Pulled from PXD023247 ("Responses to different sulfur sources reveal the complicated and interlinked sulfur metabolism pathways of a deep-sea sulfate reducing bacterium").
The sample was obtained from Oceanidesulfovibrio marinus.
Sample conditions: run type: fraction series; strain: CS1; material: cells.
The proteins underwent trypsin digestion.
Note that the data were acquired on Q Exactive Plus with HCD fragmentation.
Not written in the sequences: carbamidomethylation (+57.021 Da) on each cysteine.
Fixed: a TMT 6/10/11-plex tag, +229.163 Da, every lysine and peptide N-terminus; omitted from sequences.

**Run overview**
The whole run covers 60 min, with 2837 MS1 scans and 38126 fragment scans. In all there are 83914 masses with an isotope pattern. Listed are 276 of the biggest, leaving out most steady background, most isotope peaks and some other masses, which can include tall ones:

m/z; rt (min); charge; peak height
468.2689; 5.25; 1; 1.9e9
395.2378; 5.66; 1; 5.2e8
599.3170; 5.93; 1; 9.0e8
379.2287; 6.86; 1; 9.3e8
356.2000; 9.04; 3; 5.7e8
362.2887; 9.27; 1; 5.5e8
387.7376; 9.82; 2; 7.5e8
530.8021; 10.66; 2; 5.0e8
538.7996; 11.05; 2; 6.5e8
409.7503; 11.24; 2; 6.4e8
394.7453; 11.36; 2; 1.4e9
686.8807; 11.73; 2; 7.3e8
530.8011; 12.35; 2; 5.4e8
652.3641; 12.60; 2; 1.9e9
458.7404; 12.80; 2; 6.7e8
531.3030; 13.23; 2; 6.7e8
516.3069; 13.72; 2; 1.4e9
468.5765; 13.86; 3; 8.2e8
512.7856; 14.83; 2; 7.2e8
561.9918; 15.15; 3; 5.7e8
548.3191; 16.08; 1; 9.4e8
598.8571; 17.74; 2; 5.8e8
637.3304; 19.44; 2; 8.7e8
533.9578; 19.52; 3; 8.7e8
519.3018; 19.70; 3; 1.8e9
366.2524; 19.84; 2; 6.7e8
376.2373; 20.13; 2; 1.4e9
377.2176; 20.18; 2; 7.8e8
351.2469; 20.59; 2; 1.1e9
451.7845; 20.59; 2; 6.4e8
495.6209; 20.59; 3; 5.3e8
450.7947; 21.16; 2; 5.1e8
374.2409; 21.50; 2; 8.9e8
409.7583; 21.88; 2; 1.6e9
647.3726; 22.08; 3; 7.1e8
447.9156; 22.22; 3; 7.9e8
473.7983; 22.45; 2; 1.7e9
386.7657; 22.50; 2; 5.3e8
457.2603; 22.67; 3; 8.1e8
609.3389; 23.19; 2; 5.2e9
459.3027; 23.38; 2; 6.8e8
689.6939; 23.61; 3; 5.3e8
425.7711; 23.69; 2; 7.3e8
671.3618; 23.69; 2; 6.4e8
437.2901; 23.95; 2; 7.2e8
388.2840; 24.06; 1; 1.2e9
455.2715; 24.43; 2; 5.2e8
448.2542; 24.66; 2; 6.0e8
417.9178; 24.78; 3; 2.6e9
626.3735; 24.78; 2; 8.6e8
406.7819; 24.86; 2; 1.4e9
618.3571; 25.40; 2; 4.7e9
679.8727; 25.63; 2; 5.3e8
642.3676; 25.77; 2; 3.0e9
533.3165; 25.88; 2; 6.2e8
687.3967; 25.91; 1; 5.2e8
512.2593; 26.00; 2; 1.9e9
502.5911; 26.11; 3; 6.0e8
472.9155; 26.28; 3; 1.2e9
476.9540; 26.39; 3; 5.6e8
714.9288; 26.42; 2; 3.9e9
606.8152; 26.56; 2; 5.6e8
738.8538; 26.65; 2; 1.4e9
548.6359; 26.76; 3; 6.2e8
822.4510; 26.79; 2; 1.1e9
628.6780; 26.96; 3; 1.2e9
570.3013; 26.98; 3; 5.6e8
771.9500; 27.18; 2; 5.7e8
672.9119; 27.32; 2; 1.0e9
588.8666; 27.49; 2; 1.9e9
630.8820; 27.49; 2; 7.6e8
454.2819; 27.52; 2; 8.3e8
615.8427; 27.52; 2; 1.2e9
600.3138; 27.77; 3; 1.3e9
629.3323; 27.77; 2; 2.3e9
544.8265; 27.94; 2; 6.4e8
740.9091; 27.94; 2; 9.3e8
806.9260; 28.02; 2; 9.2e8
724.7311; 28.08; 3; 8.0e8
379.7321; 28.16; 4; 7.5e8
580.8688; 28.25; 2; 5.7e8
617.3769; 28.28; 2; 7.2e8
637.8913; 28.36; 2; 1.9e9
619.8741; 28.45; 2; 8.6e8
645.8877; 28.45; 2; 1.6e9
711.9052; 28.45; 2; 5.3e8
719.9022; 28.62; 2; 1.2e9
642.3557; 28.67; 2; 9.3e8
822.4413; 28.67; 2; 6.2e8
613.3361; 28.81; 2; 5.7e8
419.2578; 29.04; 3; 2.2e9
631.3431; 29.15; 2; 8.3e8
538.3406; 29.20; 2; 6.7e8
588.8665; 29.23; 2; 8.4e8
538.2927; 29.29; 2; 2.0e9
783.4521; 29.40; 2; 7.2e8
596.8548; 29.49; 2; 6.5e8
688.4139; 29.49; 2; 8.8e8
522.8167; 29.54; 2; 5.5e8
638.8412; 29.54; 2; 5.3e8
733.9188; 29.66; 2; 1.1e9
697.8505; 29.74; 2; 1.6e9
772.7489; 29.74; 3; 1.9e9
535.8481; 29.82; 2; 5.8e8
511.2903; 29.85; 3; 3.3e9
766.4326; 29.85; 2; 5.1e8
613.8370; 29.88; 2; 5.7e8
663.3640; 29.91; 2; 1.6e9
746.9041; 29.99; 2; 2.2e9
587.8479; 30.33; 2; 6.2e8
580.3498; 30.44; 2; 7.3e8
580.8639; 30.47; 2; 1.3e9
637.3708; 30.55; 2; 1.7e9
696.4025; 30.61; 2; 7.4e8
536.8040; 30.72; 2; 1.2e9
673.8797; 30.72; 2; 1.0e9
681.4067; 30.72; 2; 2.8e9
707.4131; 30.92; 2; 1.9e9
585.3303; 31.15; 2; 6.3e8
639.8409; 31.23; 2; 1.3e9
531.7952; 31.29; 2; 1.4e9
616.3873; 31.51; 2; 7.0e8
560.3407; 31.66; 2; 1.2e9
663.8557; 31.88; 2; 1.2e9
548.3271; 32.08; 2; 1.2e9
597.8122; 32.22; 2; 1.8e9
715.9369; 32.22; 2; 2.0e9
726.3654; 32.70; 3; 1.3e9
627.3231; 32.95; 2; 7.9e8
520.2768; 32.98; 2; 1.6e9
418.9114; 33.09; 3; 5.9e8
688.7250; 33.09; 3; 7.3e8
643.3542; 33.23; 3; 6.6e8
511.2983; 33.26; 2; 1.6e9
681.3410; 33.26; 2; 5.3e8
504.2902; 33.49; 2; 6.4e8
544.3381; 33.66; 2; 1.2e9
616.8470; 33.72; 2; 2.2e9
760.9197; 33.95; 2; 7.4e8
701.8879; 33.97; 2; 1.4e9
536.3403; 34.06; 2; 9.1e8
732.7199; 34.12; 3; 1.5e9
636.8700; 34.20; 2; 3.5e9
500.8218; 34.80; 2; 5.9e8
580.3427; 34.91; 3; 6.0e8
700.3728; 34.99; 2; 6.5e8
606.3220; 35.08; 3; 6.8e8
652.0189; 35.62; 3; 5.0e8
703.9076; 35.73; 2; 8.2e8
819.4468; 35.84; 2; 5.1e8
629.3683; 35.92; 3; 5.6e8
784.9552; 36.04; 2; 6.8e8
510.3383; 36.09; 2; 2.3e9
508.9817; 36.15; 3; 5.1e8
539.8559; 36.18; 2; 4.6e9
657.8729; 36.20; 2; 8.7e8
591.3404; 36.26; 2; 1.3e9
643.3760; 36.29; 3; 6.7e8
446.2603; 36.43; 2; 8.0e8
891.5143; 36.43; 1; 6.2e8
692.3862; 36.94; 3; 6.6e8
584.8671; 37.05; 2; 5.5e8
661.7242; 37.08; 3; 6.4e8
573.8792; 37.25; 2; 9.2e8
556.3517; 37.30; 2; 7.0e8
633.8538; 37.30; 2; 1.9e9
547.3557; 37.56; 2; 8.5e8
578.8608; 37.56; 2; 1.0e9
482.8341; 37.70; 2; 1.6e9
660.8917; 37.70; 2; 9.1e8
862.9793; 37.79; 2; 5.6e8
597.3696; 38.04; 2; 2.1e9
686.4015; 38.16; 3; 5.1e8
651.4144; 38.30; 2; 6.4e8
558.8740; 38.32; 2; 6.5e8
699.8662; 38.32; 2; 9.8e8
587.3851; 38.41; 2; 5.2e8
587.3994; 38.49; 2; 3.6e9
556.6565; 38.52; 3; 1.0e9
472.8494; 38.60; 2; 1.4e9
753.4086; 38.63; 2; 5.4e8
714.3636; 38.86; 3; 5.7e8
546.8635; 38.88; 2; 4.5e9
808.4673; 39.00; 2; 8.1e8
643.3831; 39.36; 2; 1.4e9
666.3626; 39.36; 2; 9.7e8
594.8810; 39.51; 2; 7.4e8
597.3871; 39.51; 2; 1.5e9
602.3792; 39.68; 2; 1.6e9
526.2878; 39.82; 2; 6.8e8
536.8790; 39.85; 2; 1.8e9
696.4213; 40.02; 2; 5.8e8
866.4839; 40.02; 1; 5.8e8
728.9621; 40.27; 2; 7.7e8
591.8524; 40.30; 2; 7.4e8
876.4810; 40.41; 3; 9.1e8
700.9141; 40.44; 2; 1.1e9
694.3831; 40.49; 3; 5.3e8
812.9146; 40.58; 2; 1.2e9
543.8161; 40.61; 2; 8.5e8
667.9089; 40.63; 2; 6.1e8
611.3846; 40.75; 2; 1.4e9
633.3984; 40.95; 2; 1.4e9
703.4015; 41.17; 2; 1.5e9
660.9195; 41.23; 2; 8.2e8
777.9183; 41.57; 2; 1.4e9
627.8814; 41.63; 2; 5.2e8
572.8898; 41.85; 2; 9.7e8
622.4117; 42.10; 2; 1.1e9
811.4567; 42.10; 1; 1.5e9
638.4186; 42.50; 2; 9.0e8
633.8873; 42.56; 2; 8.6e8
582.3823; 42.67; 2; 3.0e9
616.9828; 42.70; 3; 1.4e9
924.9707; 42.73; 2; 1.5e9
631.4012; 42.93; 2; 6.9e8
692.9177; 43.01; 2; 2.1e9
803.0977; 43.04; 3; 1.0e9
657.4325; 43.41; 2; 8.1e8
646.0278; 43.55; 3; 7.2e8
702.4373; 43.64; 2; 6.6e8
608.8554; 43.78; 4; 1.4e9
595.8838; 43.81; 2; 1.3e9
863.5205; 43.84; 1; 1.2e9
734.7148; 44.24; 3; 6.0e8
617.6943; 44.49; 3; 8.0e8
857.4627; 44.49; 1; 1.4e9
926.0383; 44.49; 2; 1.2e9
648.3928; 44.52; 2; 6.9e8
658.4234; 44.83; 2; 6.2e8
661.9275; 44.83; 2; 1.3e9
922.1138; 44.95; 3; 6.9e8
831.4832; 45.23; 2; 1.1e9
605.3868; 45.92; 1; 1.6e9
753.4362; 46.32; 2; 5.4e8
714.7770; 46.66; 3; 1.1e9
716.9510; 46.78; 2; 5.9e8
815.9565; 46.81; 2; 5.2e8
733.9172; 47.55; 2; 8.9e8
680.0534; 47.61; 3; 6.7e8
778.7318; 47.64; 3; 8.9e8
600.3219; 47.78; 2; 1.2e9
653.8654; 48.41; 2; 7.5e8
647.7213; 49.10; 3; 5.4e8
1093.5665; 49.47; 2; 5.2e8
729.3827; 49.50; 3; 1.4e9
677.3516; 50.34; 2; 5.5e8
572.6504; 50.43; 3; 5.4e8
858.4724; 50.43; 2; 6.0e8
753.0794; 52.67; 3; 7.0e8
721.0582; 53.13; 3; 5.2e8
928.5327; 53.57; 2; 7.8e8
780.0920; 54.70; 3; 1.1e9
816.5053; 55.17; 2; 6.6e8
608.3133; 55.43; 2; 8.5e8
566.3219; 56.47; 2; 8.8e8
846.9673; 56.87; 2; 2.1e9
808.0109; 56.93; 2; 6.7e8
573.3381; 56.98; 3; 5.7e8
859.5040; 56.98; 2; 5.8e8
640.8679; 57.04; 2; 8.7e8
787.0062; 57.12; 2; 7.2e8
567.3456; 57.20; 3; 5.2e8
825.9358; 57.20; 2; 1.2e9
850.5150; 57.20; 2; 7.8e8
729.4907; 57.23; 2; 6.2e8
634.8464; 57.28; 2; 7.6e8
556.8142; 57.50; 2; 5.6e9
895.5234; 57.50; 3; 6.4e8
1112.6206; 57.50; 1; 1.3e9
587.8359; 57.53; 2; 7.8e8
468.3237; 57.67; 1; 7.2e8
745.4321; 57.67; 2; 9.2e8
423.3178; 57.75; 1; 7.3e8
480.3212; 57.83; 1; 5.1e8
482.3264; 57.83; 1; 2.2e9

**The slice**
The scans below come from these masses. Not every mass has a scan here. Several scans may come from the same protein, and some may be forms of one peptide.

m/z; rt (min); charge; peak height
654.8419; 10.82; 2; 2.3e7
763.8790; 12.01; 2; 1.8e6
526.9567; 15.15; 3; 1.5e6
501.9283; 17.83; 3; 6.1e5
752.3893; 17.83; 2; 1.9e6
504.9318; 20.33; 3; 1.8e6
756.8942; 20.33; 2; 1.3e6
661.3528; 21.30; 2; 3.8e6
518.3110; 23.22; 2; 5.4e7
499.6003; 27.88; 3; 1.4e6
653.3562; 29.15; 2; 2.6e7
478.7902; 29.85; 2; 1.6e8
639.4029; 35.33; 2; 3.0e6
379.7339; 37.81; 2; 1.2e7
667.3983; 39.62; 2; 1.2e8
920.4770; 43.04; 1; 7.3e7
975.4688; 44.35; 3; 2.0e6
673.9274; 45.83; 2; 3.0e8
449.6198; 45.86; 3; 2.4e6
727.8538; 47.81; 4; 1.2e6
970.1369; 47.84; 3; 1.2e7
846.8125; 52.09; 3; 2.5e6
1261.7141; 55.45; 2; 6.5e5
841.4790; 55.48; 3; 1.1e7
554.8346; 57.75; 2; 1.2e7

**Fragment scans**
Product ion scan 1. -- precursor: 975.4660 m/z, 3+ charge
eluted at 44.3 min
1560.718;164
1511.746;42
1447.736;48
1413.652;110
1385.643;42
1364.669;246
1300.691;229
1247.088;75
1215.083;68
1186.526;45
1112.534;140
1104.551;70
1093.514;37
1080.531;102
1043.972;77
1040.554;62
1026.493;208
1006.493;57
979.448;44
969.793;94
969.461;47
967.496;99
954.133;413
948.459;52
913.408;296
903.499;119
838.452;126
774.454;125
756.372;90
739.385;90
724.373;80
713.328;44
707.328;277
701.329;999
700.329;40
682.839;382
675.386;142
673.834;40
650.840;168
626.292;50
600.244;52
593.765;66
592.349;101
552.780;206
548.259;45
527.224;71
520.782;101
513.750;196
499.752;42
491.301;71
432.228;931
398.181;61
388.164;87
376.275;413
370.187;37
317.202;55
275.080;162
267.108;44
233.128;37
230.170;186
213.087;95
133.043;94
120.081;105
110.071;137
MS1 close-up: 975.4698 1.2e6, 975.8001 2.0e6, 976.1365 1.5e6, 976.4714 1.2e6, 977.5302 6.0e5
Assignments:
m/z 376.275: y1
m/z 491.301: y2
m/z 592.349: y3
m/z 739.385: y4
m/z 838.452: y5
m/z 967.496: y6
m/z 1104.551: y7
m/z 552.780: y7++
m/z 1364.669: y9
m/z 682.839: y9++
m/z 1511.746: y10
m/z 756.372: y10++
m/z 1006.493: y14++
m/z 1112.534: y16++
m/z 1247.088: y19++
m/z 317.202: b1
m/z 432.228: b2
m/z 701.329: b5
m/z 913.408: b7
m/z 1026.493: b8
m/z 1186.526: b9
m/z 1413.652: b11
m/z 1560.718: b12
m/z 979.448: b15++
m/z 1043.972: b16++
m/z 1093.514: b17++
m/z 675.386: y4-CH4SO
m/z 774.454: y5-CH4SO
m/z 903.499: y6-CH4SO
m/z 1040.554: y7-CH4SO
m/z 520.782: y7-CH4SO++
m/z 650.840: y9-CH4SO++
m/z 673.834: y9-H2O++
m/z 1447.736: y10-CH4SO
m/z 724.373: y10-CH4SO++
m/z 1080.531: y16-CH4SO++
m/z 1215.083: y19-CH4SO++
m/z 954.133: precursor-CH4SO+++
m/z 969.461: precursor-H2O+++
m/z 969.793: precursor-NH3+++
m/z 213.087: int DP
m/z 267.108: int HE
m/z 275.080: int CN
m/z 388.164: int ICN
m/z 398.181: int PYH
m/z 527.224: int PYHE
m/z 600.244: int PDICN
m/z 626.292: int PYHEV
m/z 713.328: int PDICNL
m/z 110.071: imm H
m/z 120.081: imm F
m/z 133.043: imm C(cam)
m/z 230.170: whole tag
Putative peptide: SDPGDPDICNLFPYHEVM(ox)TDK
Certainty: very high, 99%
From: Tryptophan--tRNA ligase (trpS, A0A6P1ZBC1)

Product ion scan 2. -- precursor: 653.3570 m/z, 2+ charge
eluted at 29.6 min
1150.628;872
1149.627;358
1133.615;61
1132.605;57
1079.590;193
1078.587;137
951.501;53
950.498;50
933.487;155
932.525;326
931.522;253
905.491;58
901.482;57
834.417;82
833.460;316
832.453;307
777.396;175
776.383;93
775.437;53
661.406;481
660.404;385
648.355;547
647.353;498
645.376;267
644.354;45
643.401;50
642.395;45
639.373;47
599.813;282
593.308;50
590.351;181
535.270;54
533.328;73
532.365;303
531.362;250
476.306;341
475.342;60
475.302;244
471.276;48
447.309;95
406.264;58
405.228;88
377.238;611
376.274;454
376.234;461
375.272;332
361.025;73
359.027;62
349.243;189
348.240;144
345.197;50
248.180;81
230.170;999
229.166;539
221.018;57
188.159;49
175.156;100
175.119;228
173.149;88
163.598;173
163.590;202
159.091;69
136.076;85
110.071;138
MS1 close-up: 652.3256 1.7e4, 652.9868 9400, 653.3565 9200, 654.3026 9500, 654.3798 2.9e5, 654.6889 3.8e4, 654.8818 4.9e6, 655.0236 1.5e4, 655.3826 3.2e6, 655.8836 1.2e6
Assignments:
m/z 175.119: y1
m/z 405.228: y3
m/z 345.197: b1
m/z 901.482: b6
m/z 644.354: precursor-H2O++
m/z 230.170: whole tag
Putative peptide: DLVTQDMVR
Certainty: low, 50%
Competing matches: NDDAEGVK (very low, 15%)
From: Malate dehydrogenase (E8L03_13145, A0ABX6NGR0), if the peptide is right

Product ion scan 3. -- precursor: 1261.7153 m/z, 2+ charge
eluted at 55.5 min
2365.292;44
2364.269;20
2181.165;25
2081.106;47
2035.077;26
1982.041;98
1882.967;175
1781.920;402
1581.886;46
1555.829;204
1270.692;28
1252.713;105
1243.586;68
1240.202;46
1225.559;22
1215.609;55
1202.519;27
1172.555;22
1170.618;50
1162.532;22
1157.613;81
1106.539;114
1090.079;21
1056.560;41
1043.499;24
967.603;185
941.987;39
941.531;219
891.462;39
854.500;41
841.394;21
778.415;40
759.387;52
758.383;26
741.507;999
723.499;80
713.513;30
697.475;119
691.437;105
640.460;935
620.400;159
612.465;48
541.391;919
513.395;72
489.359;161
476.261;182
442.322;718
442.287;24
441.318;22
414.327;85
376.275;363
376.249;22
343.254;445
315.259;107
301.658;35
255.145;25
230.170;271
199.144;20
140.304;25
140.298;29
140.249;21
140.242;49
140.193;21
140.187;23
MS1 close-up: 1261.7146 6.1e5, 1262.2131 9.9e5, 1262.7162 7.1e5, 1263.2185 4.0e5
Assignments:
m/z 376.275: y1
m/z 489.359: y2
m/z 620.400: y3
m/z 691.437: y4
m/z 854.500: y5
m/z 941.531: y6
m/z 1056.560: y7
m/z 1157.613: y8
m/z 1270.692: y9
m/z 1555.829: y12
m/z 778.415: y12++
m/z 1781.920: y14
m/z 891.462: y14++
m/z 1882.967: y15
m/z 941.987: y15++
m/z 1982.041: y16
m/z 2081.106: y17
m/z 343.254: b1
m/z 442.322: b2
m/z 541.391: b3
m/z 640.460: b4
m/z 741.507: b5
m/z 967.603: b7
m/z 1581.886: b13
m/z 723.499: b5-H2O
m/z 315.259: a1
m/z 414.327: a2
m/z 513.395: a3
m/z 612.465: a4
m/z 713.513: a5
m/z 199.144: int VV
m/z 230.170: whole tag
Putative peptide: LVVVTPEPTSLTDSYAMIK
Certainty: very high, 99%
From: MinD/ParA family protein (DQK91_20840, A0A6P1ZDY4)

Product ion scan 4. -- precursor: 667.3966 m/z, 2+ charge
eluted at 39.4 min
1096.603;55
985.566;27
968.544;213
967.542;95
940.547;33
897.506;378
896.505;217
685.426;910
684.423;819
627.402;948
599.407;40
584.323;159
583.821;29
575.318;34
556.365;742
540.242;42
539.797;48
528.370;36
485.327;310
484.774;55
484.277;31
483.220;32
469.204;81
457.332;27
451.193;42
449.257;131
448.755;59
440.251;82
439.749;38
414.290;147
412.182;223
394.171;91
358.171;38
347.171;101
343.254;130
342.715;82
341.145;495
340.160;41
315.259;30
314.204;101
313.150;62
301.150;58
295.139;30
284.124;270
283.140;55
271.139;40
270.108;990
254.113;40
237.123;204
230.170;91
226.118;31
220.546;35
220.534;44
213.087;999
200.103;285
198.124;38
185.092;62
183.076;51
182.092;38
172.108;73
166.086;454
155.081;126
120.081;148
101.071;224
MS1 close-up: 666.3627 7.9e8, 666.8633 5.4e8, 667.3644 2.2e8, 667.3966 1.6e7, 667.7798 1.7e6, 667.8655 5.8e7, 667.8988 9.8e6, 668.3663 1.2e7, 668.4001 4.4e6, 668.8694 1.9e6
Assignments: -
Putative peptide: unknown

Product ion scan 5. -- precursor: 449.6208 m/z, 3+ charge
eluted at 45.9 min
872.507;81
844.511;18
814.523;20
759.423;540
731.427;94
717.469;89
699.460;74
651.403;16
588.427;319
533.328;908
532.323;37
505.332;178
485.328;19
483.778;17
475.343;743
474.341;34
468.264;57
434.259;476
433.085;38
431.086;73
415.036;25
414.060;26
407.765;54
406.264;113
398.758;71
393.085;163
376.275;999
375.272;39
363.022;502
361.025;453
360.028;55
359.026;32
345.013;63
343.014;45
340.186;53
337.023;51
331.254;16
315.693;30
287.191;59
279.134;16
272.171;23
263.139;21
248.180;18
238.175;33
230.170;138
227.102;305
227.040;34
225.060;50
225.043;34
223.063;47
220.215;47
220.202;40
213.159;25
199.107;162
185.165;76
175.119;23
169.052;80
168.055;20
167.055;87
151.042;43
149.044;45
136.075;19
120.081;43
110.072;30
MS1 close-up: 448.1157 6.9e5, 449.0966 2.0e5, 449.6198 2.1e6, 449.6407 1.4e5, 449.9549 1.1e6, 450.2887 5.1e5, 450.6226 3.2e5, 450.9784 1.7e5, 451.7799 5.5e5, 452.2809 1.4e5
Assignments:
m/z 376.275: y1
m/z 475.343: y2
m/z 238.175: y2++
m/z 588.427: y3
m/z 717.469: y4
m/z 814.523: y5
m/z 407.765: y5++
m/z 287.191: b1
m/z 434.259: b2
m/z 533.328: b3
m/z 759.423: b5
m/z 872.507: b6
m/z 699.460: y4-H2O
m/z 398.758: y5-H2O++
m/z 406.264: a2
m/z 505.332: a3
m/z 731.427: a5
m/z 844.511: a6
m/z 185.165: int LV-CO
m/z 199.107: int PE-CO
m/z 213.159: int LV
m/z 227.102: int PE
m/z 340.186: int PEL
m/z 120.081: imm F
m/z 230.170: whole tag
Putative peptide: GFVPELVK
Certainty: very high, 99%
From: Tryptophan--tRNA ligase (trpS, A0A6P1ZBC1)

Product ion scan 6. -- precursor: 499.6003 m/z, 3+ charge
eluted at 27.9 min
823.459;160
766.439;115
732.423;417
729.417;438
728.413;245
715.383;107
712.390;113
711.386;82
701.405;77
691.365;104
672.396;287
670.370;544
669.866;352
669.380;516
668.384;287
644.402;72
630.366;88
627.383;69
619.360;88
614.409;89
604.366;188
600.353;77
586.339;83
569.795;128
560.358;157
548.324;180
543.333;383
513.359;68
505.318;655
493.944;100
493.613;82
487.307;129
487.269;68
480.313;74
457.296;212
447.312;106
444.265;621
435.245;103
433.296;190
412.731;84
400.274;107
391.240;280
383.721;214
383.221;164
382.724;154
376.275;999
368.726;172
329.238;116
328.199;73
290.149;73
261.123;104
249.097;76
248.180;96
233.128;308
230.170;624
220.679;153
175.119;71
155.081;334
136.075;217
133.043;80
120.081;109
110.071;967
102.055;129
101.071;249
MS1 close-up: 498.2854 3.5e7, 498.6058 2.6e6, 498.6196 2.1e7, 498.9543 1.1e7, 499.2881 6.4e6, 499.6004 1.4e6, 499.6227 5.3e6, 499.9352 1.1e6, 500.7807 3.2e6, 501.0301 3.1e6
Assignments:
m/z 376.275: y1
m/z 569.795: y8++
m/z 630.366: b4
m/z 701.405: b5
m/z 102.055: imm E
m/z 133.043: imm C(cam)
m/z 230.170: whole tag
Putative peptide: EASLAECMK
Certainty: high, 85%
Competing matches: EALSAECMK (very low, 5%)
From: Malate dehydrogenase (E8L03_13145, A0ABX6NGR0)

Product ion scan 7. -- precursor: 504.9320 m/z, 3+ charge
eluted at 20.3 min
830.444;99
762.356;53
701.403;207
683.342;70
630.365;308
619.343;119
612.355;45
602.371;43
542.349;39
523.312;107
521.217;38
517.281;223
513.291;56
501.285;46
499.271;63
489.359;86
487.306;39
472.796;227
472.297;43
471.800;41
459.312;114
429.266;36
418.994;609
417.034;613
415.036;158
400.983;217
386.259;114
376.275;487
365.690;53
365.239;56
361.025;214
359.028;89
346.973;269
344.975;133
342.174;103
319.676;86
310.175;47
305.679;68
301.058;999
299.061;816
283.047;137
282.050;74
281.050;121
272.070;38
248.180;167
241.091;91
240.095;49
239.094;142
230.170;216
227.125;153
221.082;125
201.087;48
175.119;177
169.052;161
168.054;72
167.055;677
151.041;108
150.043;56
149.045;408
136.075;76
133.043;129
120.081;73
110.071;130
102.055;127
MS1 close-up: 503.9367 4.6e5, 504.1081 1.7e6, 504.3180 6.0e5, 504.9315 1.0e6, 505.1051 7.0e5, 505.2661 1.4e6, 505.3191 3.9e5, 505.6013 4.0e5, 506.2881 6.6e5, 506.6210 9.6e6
Relative to scan 6, the neutral mass is about 16.00 Da heavier. Shared peaks include that scan's b4, b5 and y1.
Assignments:
m/z 376.275: y1
m/z 523.312: y2
m/z 683.342: y3
m/z 342.174: y3++
m/z 517.281: b3
m/z 630.365: b4
m/z 701.403: b5
m/z 830.444: b6
m/z 459.312: y2-CH4SO
m/z 619.343: y3-CH4SO
m/z 310.175: y3-CH4SO++
m/z 499.271: b3-H2O
m/z 612.355: b4-H2O
m/z 602.371: a4
m/z 102.055: imm E
m/z 133.043: imm C(cam)
m/z 230.170: whole tag
Putative peptide: EASLAECM(ox)K
Certainty: very high, 99%
From: Malate dehydrogenase (E8L03_13145, A0ABX6NGR0)

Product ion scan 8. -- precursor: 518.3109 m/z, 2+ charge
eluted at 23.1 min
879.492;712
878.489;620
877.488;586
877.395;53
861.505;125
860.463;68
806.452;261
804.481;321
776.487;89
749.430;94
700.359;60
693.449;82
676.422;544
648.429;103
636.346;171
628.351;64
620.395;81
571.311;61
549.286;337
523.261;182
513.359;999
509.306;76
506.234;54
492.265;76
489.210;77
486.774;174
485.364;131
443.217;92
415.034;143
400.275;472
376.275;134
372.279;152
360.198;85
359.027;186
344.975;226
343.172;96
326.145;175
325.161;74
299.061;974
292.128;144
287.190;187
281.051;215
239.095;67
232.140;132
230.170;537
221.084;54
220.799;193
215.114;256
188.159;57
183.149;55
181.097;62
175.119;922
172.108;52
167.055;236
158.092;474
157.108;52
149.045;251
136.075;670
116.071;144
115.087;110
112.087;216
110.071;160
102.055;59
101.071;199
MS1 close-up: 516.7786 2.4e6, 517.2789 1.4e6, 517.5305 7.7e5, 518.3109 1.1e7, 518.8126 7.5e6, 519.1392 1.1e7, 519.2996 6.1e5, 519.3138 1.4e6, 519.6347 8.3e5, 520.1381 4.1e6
Assignments:
m/z 175.119: y1
m/z 232.140: y2
m/z 360.198: y3
m/z 523.261: y4
m/z 636.346: y5
m/z 749.430: y6
m/z 287.190: b1
m/z 400.275: b2
m/z 513.359: b3
m/z 676.422: b4
m/z 804.481: b5
m/z 861.505: b6
m/z 157.108: y1-H2O
m/z 158.092: y1-NH3
m/z 215.114: y2-NH3
m/z 343.172: y3-NH3
m/z 506.234: y4-NH3
m/z 372.279: a2
m/z 485.364: a3
m/z 648.429: a4
m/z 776.487: a5
m/z 509.306: precursor-H2O++
m/z 292.128: int YQ
m/z 101.071: imm Q
m/z 112.087: imm R-NH3
m/z 136.075: imm Y
m/z 230.170: whole tag
Putative peptide: GLIYQGR
Certainty: very high, 99%
From: Malate dehydrogenase (E8L03_13145, A0ABX6NGR0)

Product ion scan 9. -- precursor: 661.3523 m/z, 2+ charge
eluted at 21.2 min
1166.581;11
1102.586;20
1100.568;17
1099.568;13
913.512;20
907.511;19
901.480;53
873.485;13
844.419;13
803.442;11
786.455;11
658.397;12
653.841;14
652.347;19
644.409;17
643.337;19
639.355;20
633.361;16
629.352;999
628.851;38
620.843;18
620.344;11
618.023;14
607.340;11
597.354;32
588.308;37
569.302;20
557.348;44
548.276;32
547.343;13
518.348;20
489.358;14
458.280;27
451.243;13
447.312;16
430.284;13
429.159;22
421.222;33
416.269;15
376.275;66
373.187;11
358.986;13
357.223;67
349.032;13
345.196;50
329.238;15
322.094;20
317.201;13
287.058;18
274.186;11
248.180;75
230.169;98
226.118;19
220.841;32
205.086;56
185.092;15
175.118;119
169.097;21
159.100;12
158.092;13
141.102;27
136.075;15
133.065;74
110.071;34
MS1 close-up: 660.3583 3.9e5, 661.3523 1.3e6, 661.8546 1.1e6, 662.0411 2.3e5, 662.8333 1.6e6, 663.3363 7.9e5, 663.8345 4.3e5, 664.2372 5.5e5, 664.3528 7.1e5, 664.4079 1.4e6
Assignments:
m/z 175.118: y1
m/z 274.186: y2
m/z 421.222: y3
m/z 345.196: b1
m/z 458.280: b2
m/z 557.348: b3
m/z 658.397: b4
m/z 786.455: b5
m/z 901.480: b6
m/z 158.092: y1-NH3
m/z 357.223: y3-CH4SO
m/z 913.512: y8-CH4SO
m/z 317.201: a1
m/z 430.284: a2
m/z 873.485: a6
m/z 629.352: precursor-CH4SO++
m/z 652.347: precursor-H2O++
m/z 230.169: whole tag
Putative peptide: DLVTQDM(ox)VR
Certainty: very high, 99%
From: Malate dehydrogenase (E8L03_13145, A0ABX6NGR0)

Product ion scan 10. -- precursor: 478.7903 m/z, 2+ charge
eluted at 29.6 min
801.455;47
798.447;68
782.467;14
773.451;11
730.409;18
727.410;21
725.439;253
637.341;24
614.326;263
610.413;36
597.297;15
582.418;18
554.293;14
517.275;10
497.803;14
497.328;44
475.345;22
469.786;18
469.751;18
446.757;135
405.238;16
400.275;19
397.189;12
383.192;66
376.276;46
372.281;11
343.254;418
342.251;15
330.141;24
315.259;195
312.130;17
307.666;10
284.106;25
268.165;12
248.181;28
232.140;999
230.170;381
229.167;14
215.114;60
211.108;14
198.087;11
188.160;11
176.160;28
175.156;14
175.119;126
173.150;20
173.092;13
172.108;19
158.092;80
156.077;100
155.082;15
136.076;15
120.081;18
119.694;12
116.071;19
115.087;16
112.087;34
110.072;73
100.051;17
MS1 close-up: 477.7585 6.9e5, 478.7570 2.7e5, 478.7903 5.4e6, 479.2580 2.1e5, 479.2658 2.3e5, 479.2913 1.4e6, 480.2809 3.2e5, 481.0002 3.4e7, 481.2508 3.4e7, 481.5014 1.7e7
Assignments:
m/z 175.119: y1
m/z 232.140: y2
m/z 517.275: y5
m/z 614.326: y6
m/z 307.666: y6++
m/z 343.254: b1
m/z 497.328: b3
m/z 610.413: b4
m/z 725.439: b5
m/z 782.467: b6
m/z 158.092: y1-NH3
m/z 215.114: y2-NH3
m/z 330.141: y3-NH3
m/z 597.297: y6-NH3
m/z 315.259: a1
m/z 582.418: a4
m/z 469.786: precursor-H2O++
m/z 155.082: int PG
m/z 268.165: int PGL
m/z 383.192: int PGLD
m/z 112.087: imm R-NH3
m/z 230.170: whole tag
Putative peptide: LPGLDGR
Certainty: very high, 99%
From: Tryptophan--tRNA ligase (trpS, A0A6P1ZBC1)

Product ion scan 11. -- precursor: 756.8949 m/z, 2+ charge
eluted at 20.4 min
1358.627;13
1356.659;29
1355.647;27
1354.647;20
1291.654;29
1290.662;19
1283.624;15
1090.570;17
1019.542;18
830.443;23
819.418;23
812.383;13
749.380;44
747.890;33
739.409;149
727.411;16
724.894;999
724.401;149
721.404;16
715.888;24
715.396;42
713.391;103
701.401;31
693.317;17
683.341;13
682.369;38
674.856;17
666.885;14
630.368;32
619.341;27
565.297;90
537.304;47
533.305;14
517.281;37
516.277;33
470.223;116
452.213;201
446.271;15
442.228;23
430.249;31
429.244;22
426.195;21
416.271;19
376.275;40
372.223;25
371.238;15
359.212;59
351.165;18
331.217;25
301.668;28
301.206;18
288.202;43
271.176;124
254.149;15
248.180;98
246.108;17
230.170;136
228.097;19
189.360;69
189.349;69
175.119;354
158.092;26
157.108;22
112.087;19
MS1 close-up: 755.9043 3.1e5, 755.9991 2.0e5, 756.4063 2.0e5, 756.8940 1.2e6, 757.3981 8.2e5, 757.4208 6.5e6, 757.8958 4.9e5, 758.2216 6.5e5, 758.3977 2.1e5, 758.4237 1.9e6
The same neutral mass as scan 7, in a different charge state and at about the same time. Recurring here: scan 7's b3, b4, b5, b6, y1 and y3.
Assignments:
m/z 376.275: y1
m/z 683.341: y3
m/z 812.383: y4
m/z 359.212: b1
m/z 430.249: b2
m/z 517.281: b3
m/z 630.368: b4
m/z 701.401: b5
m/z 830.443: b6
m/z 619.341: y3-CH4SO
m/z 819.418: y5-CH4SO
m/z 1019.542: y7-CH4SO
m/z 1090.570: y8-CH4SO
m/z 331.217: a1
m/z 724.894: precursor-CH4SO++
m/z 747.890: precursor-H2O++
m/z 230.170: whole tag
Putative peptide: EASLAECM(ox)K
Certainty: high, 90%
From: Malate dehydrogenase (E8L03_13145, A0ABX6NGR0)

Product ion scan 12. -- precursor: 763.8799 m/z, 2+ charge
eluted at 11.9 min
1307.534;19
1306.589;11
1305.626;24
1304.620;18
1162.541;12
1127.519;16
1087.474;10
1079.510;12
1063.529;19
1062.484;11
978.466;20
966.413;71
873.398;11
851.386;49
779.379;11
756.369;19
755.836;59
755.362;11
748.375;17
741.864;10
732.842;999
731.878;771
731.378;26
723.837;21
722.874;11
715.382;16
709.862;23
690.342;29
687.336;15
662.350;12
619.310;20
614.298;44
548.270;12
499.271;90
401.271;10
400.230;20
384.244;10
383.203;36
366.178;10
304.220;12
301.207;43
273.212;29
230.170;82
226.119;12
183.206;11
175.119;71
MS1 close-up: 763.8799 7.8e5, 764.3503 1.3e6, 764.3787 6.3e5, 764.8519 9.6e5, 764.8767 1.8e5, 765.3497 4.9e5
Assignments:
m/z 175.119: y1
m/z 400.230: y3
m/z 748.375: y6
m/z 978.466: y8
m/z 1079.510: y9
m/z 301.207: b1
m/z 779.379: b5
m/z 1127.519: b8
m/z 383.203: y3-NH3
m/z 366.178: y6-NH3++
m/z 1062.484: y9-NH3
m/z 1162.541: y10-CH4SO
m/z 384.244: b2-CH4SO
m/z 715.382: b5-CH4SO
m/z 1063.529: b8-CH4SO
m/z 273.212: a1
m/z 731.878: precursor-CH4SO++
m/z 755.362: precursor-NH3++
m/z 230.170: whole tag
Putative peptide: AM(ox)TTEYANPQR
Certainty: high, 85%
From: Tryptophan--tRNA ligase (trpS, A0A6P1ZBC1)

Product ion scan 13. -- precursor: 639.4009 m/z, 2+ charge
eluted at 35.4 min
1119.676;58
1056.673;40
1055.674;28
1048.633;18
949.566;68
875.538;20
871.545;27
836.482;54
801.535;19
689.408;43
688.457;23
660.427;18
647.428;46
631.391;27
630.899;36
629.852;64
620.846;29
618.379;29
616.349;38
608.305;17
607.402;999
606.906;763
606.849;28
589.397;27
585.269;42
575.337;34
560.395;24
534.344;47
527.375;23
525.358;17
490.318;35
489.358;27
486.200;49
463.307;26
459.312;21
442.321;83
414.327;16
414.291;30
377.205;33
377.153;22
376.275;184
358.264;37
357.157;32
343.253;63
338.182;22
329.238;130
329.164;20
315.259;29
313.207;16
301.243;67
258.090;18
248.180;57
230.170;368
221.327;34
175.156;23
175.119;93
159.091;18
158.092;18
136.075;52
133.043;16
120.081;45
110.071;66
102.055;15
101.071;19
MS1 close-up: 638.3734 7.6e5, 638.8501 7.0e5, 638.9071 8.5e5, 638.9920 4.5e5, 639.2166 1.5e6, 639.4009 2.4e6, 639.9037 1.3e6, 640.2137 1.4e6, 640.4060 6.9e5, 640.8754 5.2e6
Assignments:
m/z 376.275: y1
m/z 490.318: y2
m/z 618.379: y3
m/z 689.408: y4
m/z 836.482: y5
m/z 949.566: y6
m/z 329.238: b1
m/z 442.321: b2
m/z 660.427: b4
m/z 358.264: y1-H2O
m/z 301.243: a1
m/z 414.327: a2
m/z 101.071: imm Q
m/z 120.081: imm F
m/z 230.170: whole tag
Putative peptide: VLFAQNK
Certainty: very high, 99%
From: Malate dehydrogenase (E8L03_13145, A0ABX6NGR0)

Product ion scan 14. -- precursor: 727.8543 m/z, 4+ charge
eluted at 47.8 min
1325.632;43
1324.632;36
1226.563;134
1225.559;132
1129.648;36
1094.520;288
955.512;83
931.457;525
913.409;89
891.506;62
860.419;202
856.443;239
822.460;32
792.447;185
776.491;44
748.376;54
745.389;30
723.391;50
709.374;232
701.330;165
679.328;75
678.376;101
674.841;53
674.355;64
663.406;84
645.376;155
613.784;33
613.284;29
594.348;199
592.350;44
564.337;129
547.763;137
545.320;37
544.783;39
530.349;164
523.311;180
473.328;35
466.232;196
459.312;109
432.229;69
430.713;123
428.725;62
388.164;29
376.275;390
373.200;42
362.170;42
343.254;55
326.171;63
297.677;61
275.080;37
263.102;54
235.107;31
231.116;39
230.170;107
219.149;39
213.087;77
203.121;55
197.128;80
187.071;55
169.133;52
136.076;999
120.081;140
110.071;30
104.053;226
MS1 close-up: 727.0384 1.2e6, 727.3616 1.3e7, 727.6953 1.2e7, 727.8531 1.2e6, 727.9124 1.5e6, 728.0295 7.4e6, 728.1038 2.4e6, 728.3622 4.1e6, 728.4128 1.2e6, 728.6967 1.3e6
Relative to scan 1, this peptide measures about 15.99 Da lighter. Recurring here: that scan's b2, b5, b7, y1 and y3. Moved by the same mass, divided by the ion's charge: that scan's y4 to 723.391, y5 to 822.460, y7++ to 544.783, y9++ to 674.841, y10++ to 748.376.
Assignments:
m/z 376.275: y1
m/z 592.350: y3
m/z 723.391: y4
m/z 822.460: y5
m/z 544.783: y7++
m/z 674.841: y9++
m/z 748.376: y10++
m/z 432.229: b2
m/z 701.330: b5
m/z 913.409: b7
m/z 326.171: int PDI
m/z 388.164: int ICN
m/z 104.053: imm M
m/z 110.071: imm H
m/z 120.081: imm F
m/z 136.076: imm Y
m/z 230.170: whole tag
Putative peptide: SDPGDPDICNLFPYHEVMTDK
Certainty: very high, 99%
From: Tryptophan--tRNA ligase (trpS, A0A6P1ZBC1)
Probably co-isolated: LSDEADAYMVFDAM(ox)K, charge 3, m/z 727.36; its peaks: y2 523.311, y3 594.348, b4 674.355, y4 709.374, b5 745.389, y5 856.443, b6 860.419, b7 931.457, y6 955.512, b8 1094.520, b9 1225.559, b10 1324.632

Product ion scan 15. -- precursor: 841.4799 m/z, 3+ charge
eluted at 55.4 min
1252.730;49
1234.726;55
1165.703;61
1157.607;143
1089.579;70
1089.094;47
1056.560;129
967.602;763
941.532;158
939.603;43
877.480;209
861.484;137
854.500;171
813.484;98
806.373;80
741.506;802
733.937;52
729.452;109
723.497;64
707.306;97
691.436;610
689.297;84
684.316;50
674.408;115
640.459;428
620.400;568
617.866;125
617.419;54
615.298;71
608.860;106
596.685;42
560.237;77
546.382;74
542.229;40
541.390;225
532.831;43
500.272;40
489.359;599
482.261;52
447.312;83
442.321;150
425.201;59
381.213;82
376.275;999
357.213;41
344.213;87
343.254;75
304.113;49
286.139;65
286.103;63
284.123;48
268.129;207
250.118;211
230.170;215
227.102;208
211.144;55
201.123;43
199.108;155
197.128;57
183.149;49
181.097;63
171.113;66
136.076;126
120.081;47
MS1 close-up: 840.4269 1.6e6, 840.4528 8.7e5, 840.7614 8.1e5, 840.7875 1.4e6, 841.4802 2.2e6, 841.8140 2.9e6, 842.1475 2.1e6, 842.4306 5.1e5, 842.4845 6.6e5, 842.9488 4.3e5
Same neutral mass as scan 3, in a different charge state and at about the same time. Recurring here: that scan's y1, y2, y3, y4, y5, y6, y7 and y8.
Assignments:
m/z 376.275: y1
m/z 489.359: y2
m/z 620.400: y3
m/z 691.436: y4
m/z 854.500: y5
m/z 941.532: y6
m/z 1056.560: y7
m/z 1157.607: y8
m/z 343.254: b1
m/z 442.321: b2
m/z 541.390: b3
m/z 640.459: b4
m/z 741.506: b5
m/z 967.602: b7
m/z 1165.703: b9
m/z 1252.730: b10
m/z 674.408: y4-NH3
m/z 723.497: b5-H2O
m/z 1234.726: b10-H2O
m/z 939.603: a7
m/z 171.113: int TP-CO
m/z 181.097: int TP-H2O
m/z 199.108: int TP
m/z 201.123: int VT
m/z 227.102: int PE
m/z 268.129: int PTS-H2O
m/z 286.103: int TDS-H2O
m/z 286.139: int PTS
m/z 304.113: int TDS
m/z 425.201: int TPEP
m/z 500.272: int PTSLT
m/z 615.298: int PTSLTD
m/z 136.076: imm Y
m/z 230.170: whole tag
Putative peptide: LVVVTPEPTSLTDSYAMIK
Certainty: very high, 99%
From: MinD/ParA family protein (DQK91_20840, A0A6P1ZDY4)

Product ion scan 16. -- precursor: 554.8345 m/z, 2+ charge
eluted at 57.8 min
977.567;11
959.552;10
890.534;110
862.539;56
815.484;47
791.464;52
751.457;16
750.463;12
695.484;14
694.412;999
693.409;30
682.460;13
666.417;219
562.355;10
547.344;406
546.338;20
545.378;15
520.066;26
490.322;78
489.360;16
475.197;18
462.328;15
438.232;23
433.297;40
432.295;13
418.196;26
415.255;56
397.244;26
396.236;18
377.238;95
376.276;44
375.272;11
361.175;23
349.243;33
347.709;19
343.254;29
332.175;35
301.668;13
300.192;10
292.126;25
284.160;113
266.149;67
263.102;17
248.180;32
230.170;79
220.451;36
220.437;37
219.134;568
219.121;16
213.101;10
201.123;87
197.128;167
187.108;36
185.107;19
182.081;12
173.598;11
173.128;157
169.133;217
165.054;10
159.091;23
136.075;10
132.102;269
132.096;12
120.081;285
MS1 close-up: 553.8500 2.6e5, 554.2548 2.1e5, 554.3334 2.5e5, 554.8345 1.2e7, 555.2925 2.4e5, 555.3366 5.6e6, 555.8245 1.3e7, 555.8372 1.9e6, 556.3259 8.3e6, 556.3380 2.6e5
Assignments:
m/z 132.102: y1
m/z 219.134: y2
m/z 415.255: y4
m/z 377.238: b1
m/z 490.322: b2
m/z 547.344: b3
m/z 694.412: b4
m/z 791.464: b5
m/z 890.534: b6
m/z 977.567: b7
m/z 201.123: y2-H2O
m/z 300.192: y3-H2O
m/z 397.244: y4-H2O
m/z 959.552: b7-H2O
m/z 349.243: a1
m/z 462.328: a2
m/z 666.417: a4
m/z 862.539: a6
m/z 169.133: int PV-CO
m/z 187.108: int VS
m/z 197.128: int PV
m/z 266.149: int PVS-H2O
m/z 284.160: int PVS
m/z 120.081: imm F
m/z 230.170: whole tag
Putative peptide: FLGFPVSL
Certainty: very high, 99%
From: MinD/ParA family protein (DQK91_20840, A0A6P1ZDY4)

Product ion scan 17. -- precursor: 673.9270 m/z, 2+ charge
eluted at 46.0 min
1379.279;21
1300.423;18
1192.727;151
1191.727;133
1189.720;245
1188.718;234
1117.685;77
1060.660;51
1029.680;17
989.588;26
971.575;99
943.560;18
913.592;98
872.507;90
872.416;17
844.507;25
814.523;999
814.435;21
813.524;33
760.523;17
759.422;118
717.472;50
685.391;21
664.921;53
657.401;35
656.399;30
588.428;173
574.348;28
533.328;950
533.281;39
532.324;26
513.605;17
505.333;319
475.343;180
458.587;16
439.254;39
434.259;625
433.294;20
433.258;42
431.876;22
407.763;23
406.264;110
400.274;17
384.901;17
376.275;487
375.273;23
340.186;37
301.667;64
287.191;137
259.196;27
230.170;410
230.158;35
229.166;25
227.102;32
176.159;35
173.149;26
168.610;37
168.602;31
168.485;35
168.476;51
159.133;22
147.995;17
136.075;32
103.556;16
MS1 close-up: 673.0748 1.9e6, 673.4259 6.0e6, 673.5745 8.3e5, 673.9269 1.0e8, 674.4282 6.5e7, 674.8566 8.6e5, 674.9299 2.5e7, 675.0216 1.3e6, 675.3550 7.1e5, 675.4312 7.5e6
Same neutral mass as scan 5, at another charge and at about the same time. The peaks in common include scan 5's b5, b6, y1, y2, y3, y4, y5 and y5++.
Assignments:
m/z 376.275: y1
m/z 475.343: y2
m/z 588.428: y3
m/z 717.472: y4
m/z 814.523: y5
m/z 407.763: y5++
m/z 913.592: y6
m/z 1060.660: y7
m/z 287.191: b1
m/z 434.259: b2
m/z 533.328: b3
m/z 759.422: b5
m/z 872.507: b6
m/z 971.575: b7
m/z 259.196: a1
m/z 406.264: a2
m/z 505.333: a3
m/z 844.507: a6
m/z 664.921: precursor-H2O++
m/z 227.102: int PE
m/z 340.186: int PEL
m/z 439.254: int VPEL
m/z 230.170: whole tag
Putative peptide: GFVPELVK
Certainty: very high, 99%
From: Tryptophan--tRNA ligase (trpS, A0A6P1ZBC1)

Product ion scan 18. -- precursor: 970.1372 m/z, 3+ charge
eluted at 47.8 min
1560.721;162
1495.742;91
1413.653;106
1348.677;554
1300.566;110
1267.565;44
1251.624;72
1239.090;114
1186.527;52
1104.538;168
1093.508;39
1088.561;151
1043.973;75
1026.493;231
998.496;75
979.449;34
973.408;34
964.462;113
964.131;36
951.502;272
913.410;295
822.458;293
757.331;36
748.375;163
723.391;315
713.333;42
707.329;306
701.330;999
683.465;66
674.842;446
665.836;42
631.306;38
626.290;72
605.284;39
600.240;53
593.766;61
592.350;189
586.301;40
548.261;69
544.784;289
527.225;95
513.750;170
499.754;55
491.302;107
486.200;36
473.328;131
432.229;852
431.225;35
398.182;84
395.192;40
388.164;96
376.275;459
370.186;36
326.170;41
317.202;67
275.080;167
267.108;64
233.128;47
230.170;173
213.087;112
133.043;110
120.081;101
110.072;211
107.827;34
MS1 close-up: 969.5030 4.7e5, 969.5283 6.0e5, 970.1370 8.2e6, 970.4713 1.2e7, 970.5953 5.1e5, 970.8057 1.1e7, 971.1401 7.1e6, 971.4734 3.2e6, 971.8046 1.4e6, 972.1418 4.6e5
Same neutral mass as scan 14, at another charge and at about the same time. Recurring here: that scan's b7, y1, y3, y4, y5, y7++, y9++ and y10++.
Assignments:
m/z 376.275: y1
m/z 491.302: y2
m/z 592.350: y3
m/z 723.391: y4
m/z 822.458: y5
m/z 951.502: y6
m/z 1088.561: y7
m/z 544.784: y7++
m/z 1251.624: y8
m/z 1348.677: y9
m/z 674.842: y9++
m/z 1495.742: y10
m/z 748.375: y10++
m/z 998.496: y14++
m/z 1104.538: y16++
m/z 1239.090: y19++
m/z 317.202: b1
m/z 432.229: b2
m/z 586.301: b4
m/z 701.330: b5
m/z 913.410: b7
m/z 1026.493: b8
m/z 1186.527: b9
m/z 1300.566: b10
m/z 1413.653: b11
m/z 1560.721: b12
m/z 979.449: b15++
m/z 1043.973: b16++
m/z 1093.508: b17++
m/z 665.836: y9-H2O++
m/z 964.131: precursor-H2O+++
m/z 964.462: precursor-NH3+++
m/z 213.087: int DP
m/z 267.108: int HE
m/z 275.080: int CN
m/z 326.170: int PDI
m/z 388.164: int ICN
m/z 398.182: int PYH
m/z 486.200: int PDIC
m/z 527.225: int PYHE
m/z 600.240: int PDICN
m/z 626.290: int PYHEV
m/z 713.333: int PDICNL
m/z 757.331: int PYHEVM
m/z 110.072: imm H
m/z 120.081: imm F
m/z 133.043: imm C(cam)
m/z 230.170: whole tag
Putative peptide: SDPGDPDICNLFPYHEVMTDK
Certainty: very high, 99%
From: Tryptophan--tRNA ligase (trpS, A0A6P1ZBC1)

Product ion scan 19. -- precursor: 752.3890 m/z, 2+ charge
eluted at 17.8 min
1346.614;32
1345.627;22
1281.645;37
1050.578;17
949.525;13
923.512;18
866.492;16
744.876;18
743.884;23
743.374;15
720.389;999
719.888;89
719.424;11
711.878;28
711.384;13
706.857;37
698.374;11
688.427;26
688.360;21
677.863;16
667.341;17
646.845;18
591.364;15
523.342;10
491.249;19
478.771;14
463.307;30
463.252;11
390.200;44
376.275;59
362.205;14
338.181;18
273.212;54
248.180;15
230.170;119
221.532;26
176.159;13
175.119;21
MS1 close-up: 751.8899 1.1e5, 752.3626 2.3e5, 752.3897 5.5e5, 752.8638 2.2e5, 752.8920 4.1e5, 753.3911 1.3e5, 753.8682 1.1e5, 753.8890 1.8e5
Assignments:
m/z 376.275: y1
m/z 463.307: y2
m/z 591.364: y3
m/z 719.424: y4
m/z 866.492: y5
m/z 390.200: b1
m/z 491.249: b2
m/z 949.525: y6-CH4SO
m/z 1050.578: y7-CH4SO
m/z 362.205: a1
m/z 463.252: a2
m/z 720.389: precursor-CH4SO++
m/z 230.170: whole tag
Putative peptide: CTM(ox)FQQSK
Certainty: high, 90%
From: Tryptophan--tRNA ligase (trpS, A0A6P1ZBC1)

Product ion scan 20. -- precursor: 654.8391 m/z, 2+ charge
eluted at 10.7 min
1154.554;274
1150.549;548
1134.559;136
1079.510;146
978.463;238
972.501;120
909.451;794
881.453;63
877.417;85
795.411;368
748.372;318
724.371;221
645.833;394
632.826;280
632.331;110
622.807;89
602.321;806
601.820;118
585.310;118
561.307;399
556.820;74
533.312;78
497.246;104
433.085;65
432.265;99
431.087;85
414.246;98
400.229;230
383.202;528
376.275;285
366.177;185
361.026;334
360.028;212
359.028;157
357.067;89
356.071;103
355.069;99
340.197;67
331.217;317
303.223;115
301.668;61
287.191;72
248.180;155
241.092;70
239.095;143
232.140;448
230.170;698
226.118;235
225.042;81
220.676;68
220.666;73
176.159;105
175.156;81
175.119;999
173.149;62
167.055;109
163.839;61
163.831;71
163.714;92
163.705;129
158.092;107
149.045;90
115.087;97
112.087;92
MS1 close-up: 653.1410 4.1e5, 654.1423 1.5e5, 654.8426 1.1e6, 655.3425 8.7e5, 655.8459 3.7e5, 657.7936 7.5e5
Relative to scan 12, this peptide measures about 218.08 Da lighter. The peaks in common include scan 12's y1, y3, y6 and y8. Moved by the same mass: that scan's b5 to 561.307 (b3 here), b8 to 909.451 (b6 here).
Assignments:
m/z 175.119: y1
m/z 400.229: y3
m/z 585.310: y5
m/z 748.372: y6
m/z 877.417: y7
m/z 978.463: y8
m/z 331.217: b1
m/z 432.265: b2
m/z 561.307: b3
m/z 724.371: b4
m/z 795.411: b5
m/z 909.451: b6
m/z 1134.559: b8
m/z 158.092: y1-NH3
m/z 383.202: y3-NH3
m/z 497.246: y4-NH3
m/z 366.177: y6-NH3++
m/z 303.223: a1
m/z 533.312: a3
m/z 881.453: a6
m/z 645.833: precursor-H2O++
m/z 226.118: int PQ
m/z 112.087: imm R-NH3
m/z 230.170: whole tag
Putative peptide: TTEYANPQR
Certainty: very high, 99%
From: Tryptophan--tRNA ligase (trpS, A0A6P1ZBC1)

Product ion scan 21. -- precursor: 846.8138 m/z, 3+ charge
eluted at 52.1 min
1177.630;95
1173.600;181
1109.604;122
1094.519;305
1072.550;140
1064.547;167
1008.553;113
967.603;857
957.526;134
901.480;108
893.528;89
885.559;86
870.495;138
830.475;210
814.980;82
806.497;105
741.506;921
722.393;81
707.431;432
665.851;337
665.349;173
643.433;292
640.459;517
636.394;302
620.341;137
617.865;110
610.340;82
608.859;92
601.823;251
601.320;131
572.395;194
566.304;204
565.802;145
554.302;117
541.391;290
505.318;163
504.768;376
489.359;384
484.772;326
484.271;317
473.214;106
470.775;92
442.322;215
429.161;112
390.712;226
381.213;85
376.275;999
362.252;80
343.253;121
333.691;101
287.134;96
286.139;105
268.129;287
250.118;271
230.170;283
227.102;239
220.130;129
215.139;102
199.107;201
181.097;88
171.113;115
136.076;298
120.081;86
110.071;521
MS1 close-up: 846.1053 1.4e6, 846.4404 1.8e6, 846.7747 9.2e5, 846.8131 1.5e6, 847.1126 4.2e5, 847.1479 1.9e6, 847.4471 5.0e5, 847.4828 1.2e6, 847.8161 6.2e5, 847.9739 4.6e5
Relative to scan 15, this peptide measures about 16.00 Da heavier. Recurring here: scan 15's b1, b2, b3, b4, b5, b7, y1 and y2. Shifted by that mass: that scan's y3 to 636.394, y4 to 707.431, y5 to 870.495, y6 to 957.526, y7 to 1072.550.
Assignments:
m/z 376.275: y1
m/z 489.359: y2
m/z 636.394: y3
m/z 707.431: y4
m/z 870.495: y5
m/z 957.526: y6
m/z 1072.550: y7
m/z 1173.600: y8
m/z 343.253: b1
m/z 442.322: b2
m/z 541.391: b3
m/z 640.459: b4
m/z 741.506: b5
m/z 967.603: b7
m/z 572.395: y3-CH4SO
m/z 643.433: y4-CH4SO
m/z 806.497: y5-CH4SO
m/z 893.528: y6-CH4SO
m/z 1008.553: y7-CH4SO
m/z 1109.604: y8-CH4SO
m/z 171.113: int TP-CO
m/z 181.097: int TP-H2O
m/z 199.107: int TP
m/z 215.139: int LT
m/z 227.102: int PE
m/z 268.129: int PTS-H2O
m/z 286.139: int PTS
m/z 136.076: imm Y
m/z 230.170: whole tag
Putative peptide: LVVVTPEPTSLTDSYAM(ox)IK
Certainty: very high, 99%
From: MinD/ParA family protein (DQK91_20840, A0A6P1ZDY4)

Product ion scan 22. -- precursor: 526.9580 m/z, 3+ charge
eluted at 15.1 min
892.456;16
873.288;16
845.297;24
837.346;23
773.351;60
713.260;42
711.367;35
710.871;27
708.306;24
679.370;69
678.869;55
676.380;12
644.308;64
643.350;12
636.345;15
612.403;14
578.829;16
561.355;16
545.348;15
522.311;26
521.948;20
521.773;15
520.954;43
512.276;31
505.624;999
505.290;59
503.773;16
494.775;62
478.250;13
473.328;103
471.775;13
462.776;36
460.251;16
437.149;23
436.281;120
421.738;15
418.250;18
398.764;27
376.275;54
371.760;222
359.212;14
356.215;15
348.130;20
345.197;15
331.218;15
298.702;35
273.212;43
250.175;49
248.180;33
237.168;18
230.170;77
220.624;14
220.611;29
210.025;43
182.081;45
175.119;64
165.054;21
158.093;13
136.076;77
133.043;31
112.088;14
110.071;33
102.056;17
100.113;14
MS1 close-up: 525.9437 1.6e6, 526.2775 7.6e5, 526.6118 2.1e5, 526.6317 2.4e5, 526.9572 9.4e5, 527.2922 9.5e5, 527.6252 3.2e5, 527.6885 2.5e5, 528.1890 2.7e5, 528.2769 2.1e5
Assignments:
m/z 376.275: y1
m/z 473.328: y2
m/z 237.168: y2++
m/z 371.760: y4++
m/z 436.281: y5++
m/z 359.212: b1
m/z 708.306: b4
m/z 837.346: b5
m/z 612.403: y3-NH3
m/z 644.308: b4-CH4SO
m/z 773.351: b5-CH4SO
m/z 331.218: a1
m/z 418.250: a2
m/z 505.624: precursor-CH4SO+++
m/z 520.954: precursor-H2O+++
m/z 102.056: imm E
m/z 112.088: imm R-NH3
m/z 230.170: whole tag
Putative peptide: ESM(ox)DEIRPK
Certainty: very high, 99%
From: Tryptophan--tRNA ligase (trpS, A0A6P1ZBC1)

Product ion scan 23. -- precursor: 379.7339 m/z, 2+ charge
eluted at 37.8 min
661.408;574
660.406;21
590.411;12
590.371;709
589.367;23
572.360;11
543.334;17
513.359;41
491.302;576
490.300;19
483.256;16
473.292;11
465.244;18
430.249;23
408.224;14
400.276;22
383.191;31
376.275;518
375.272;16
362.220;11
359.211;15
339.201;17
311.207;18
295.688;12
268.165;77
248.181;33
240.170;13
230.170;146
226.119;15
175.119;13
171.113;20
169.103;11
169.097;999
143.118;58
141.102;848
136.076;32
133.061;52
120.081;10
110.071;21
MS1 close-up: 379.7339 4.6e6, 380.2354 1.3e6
Assignments: -
Putative peptide: unknown

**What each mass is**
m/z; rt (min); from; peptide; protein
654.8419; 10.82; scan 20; TTEYANPQR; trpS
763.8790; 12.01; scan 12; AM(ox)TTEYANPQR; trpS
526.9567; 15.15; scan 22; ESM(ox)DEIRPK; trpS
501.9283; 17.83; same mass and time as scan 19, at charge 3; CTM(ox)FQQSK; trpS
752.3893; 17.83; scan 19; CTM(ox)FQQSK; trpS
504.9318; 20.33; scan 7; EASLAECM(ox)K; Malate dehydrogenase (A0ABX6NGR0)
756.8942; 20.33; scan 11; EASLAECM(ox)K; Malate dehydrogenase (A0ABX6NGR0)
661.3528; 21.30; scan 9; DLVTQDM(ox)VR; Malate dehydrogenase (A0ABX6NGR0)
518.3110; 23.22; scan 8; GLIYQGR; Malate dehydrogenase (A0ABX6NGR0)
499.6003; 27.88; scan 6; EASLAECMK; Malate dehydrogenase (A0ABX6NGR0)
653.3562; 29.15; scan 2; DLVTQDMVR (only a guess); Malate dehydrogenase (A0ABX6NGR0), if the peptide is right
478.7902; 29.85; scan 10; LPGLDGR; trpS
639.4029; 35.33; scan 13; VLFAQNK; Malate dehydrogenase (A0ABX6NGR0)
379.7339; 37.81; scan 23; not assigned; -
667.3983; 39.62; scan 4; not assigned; -
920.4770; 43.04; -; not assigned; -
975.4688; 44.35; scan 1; SDPGDPDICNLFPYHEVM(ox)TDK; trpS
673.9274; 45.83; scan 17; GFVPELVK; trpS
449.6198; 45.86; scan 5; GFVPELVK; trpS
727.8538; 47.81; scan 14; SDPGDPDICNLFPYHEVMTDK; trpS
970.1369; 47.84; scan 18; SDPGDPDICNLFPYHEVMTDK; trpS
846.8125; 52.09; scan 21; LVVVTPEPTSLTDSYAM(ox)IK; MinD/ParA family protein (A0A6P1ZDY4)
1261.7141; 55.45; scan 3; LVVVTPEPTSLTDSYAMIK; MinD/ParA family protein (A0A6P1ZDY4)
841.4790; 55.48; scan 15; LVVVTPEPTSLTDSYAMIK; MinD/ParA family protein (A0A6P1ZDY4)
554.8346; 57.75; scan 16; FLGFPVSL; MinD/ParA family protein (A0A6P1ZDY4)

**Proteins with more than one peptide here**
- Scans 1, 5, 10, 12, 14, 17, 18, 19, 20 and 22: 7 peptides of Tryptophan--tRNA ligase (trpS, A0A6P1ZBC1). These scans cover residues 48-58, 61-68, 80-87, 190-196, 210-218 and 232-252 of its 330 residues.
- Scans 3, 15, 16 and 21: 2 peptides of MinD/ParA family protein (DQK91_20840, A0A6P1ZDY4). These scans cover residues 145-163 and 201-208 of its 275 residues.
- Scans 6, 7, 8, 9, 11 and 13: 4 peptides of Malate dehydrogenase (E8L03_13145, A0ABX6NGR0). These scans cover residues 223-229, 237-252 and 264-272 of its 436 residues. Scan 2 may belong here too.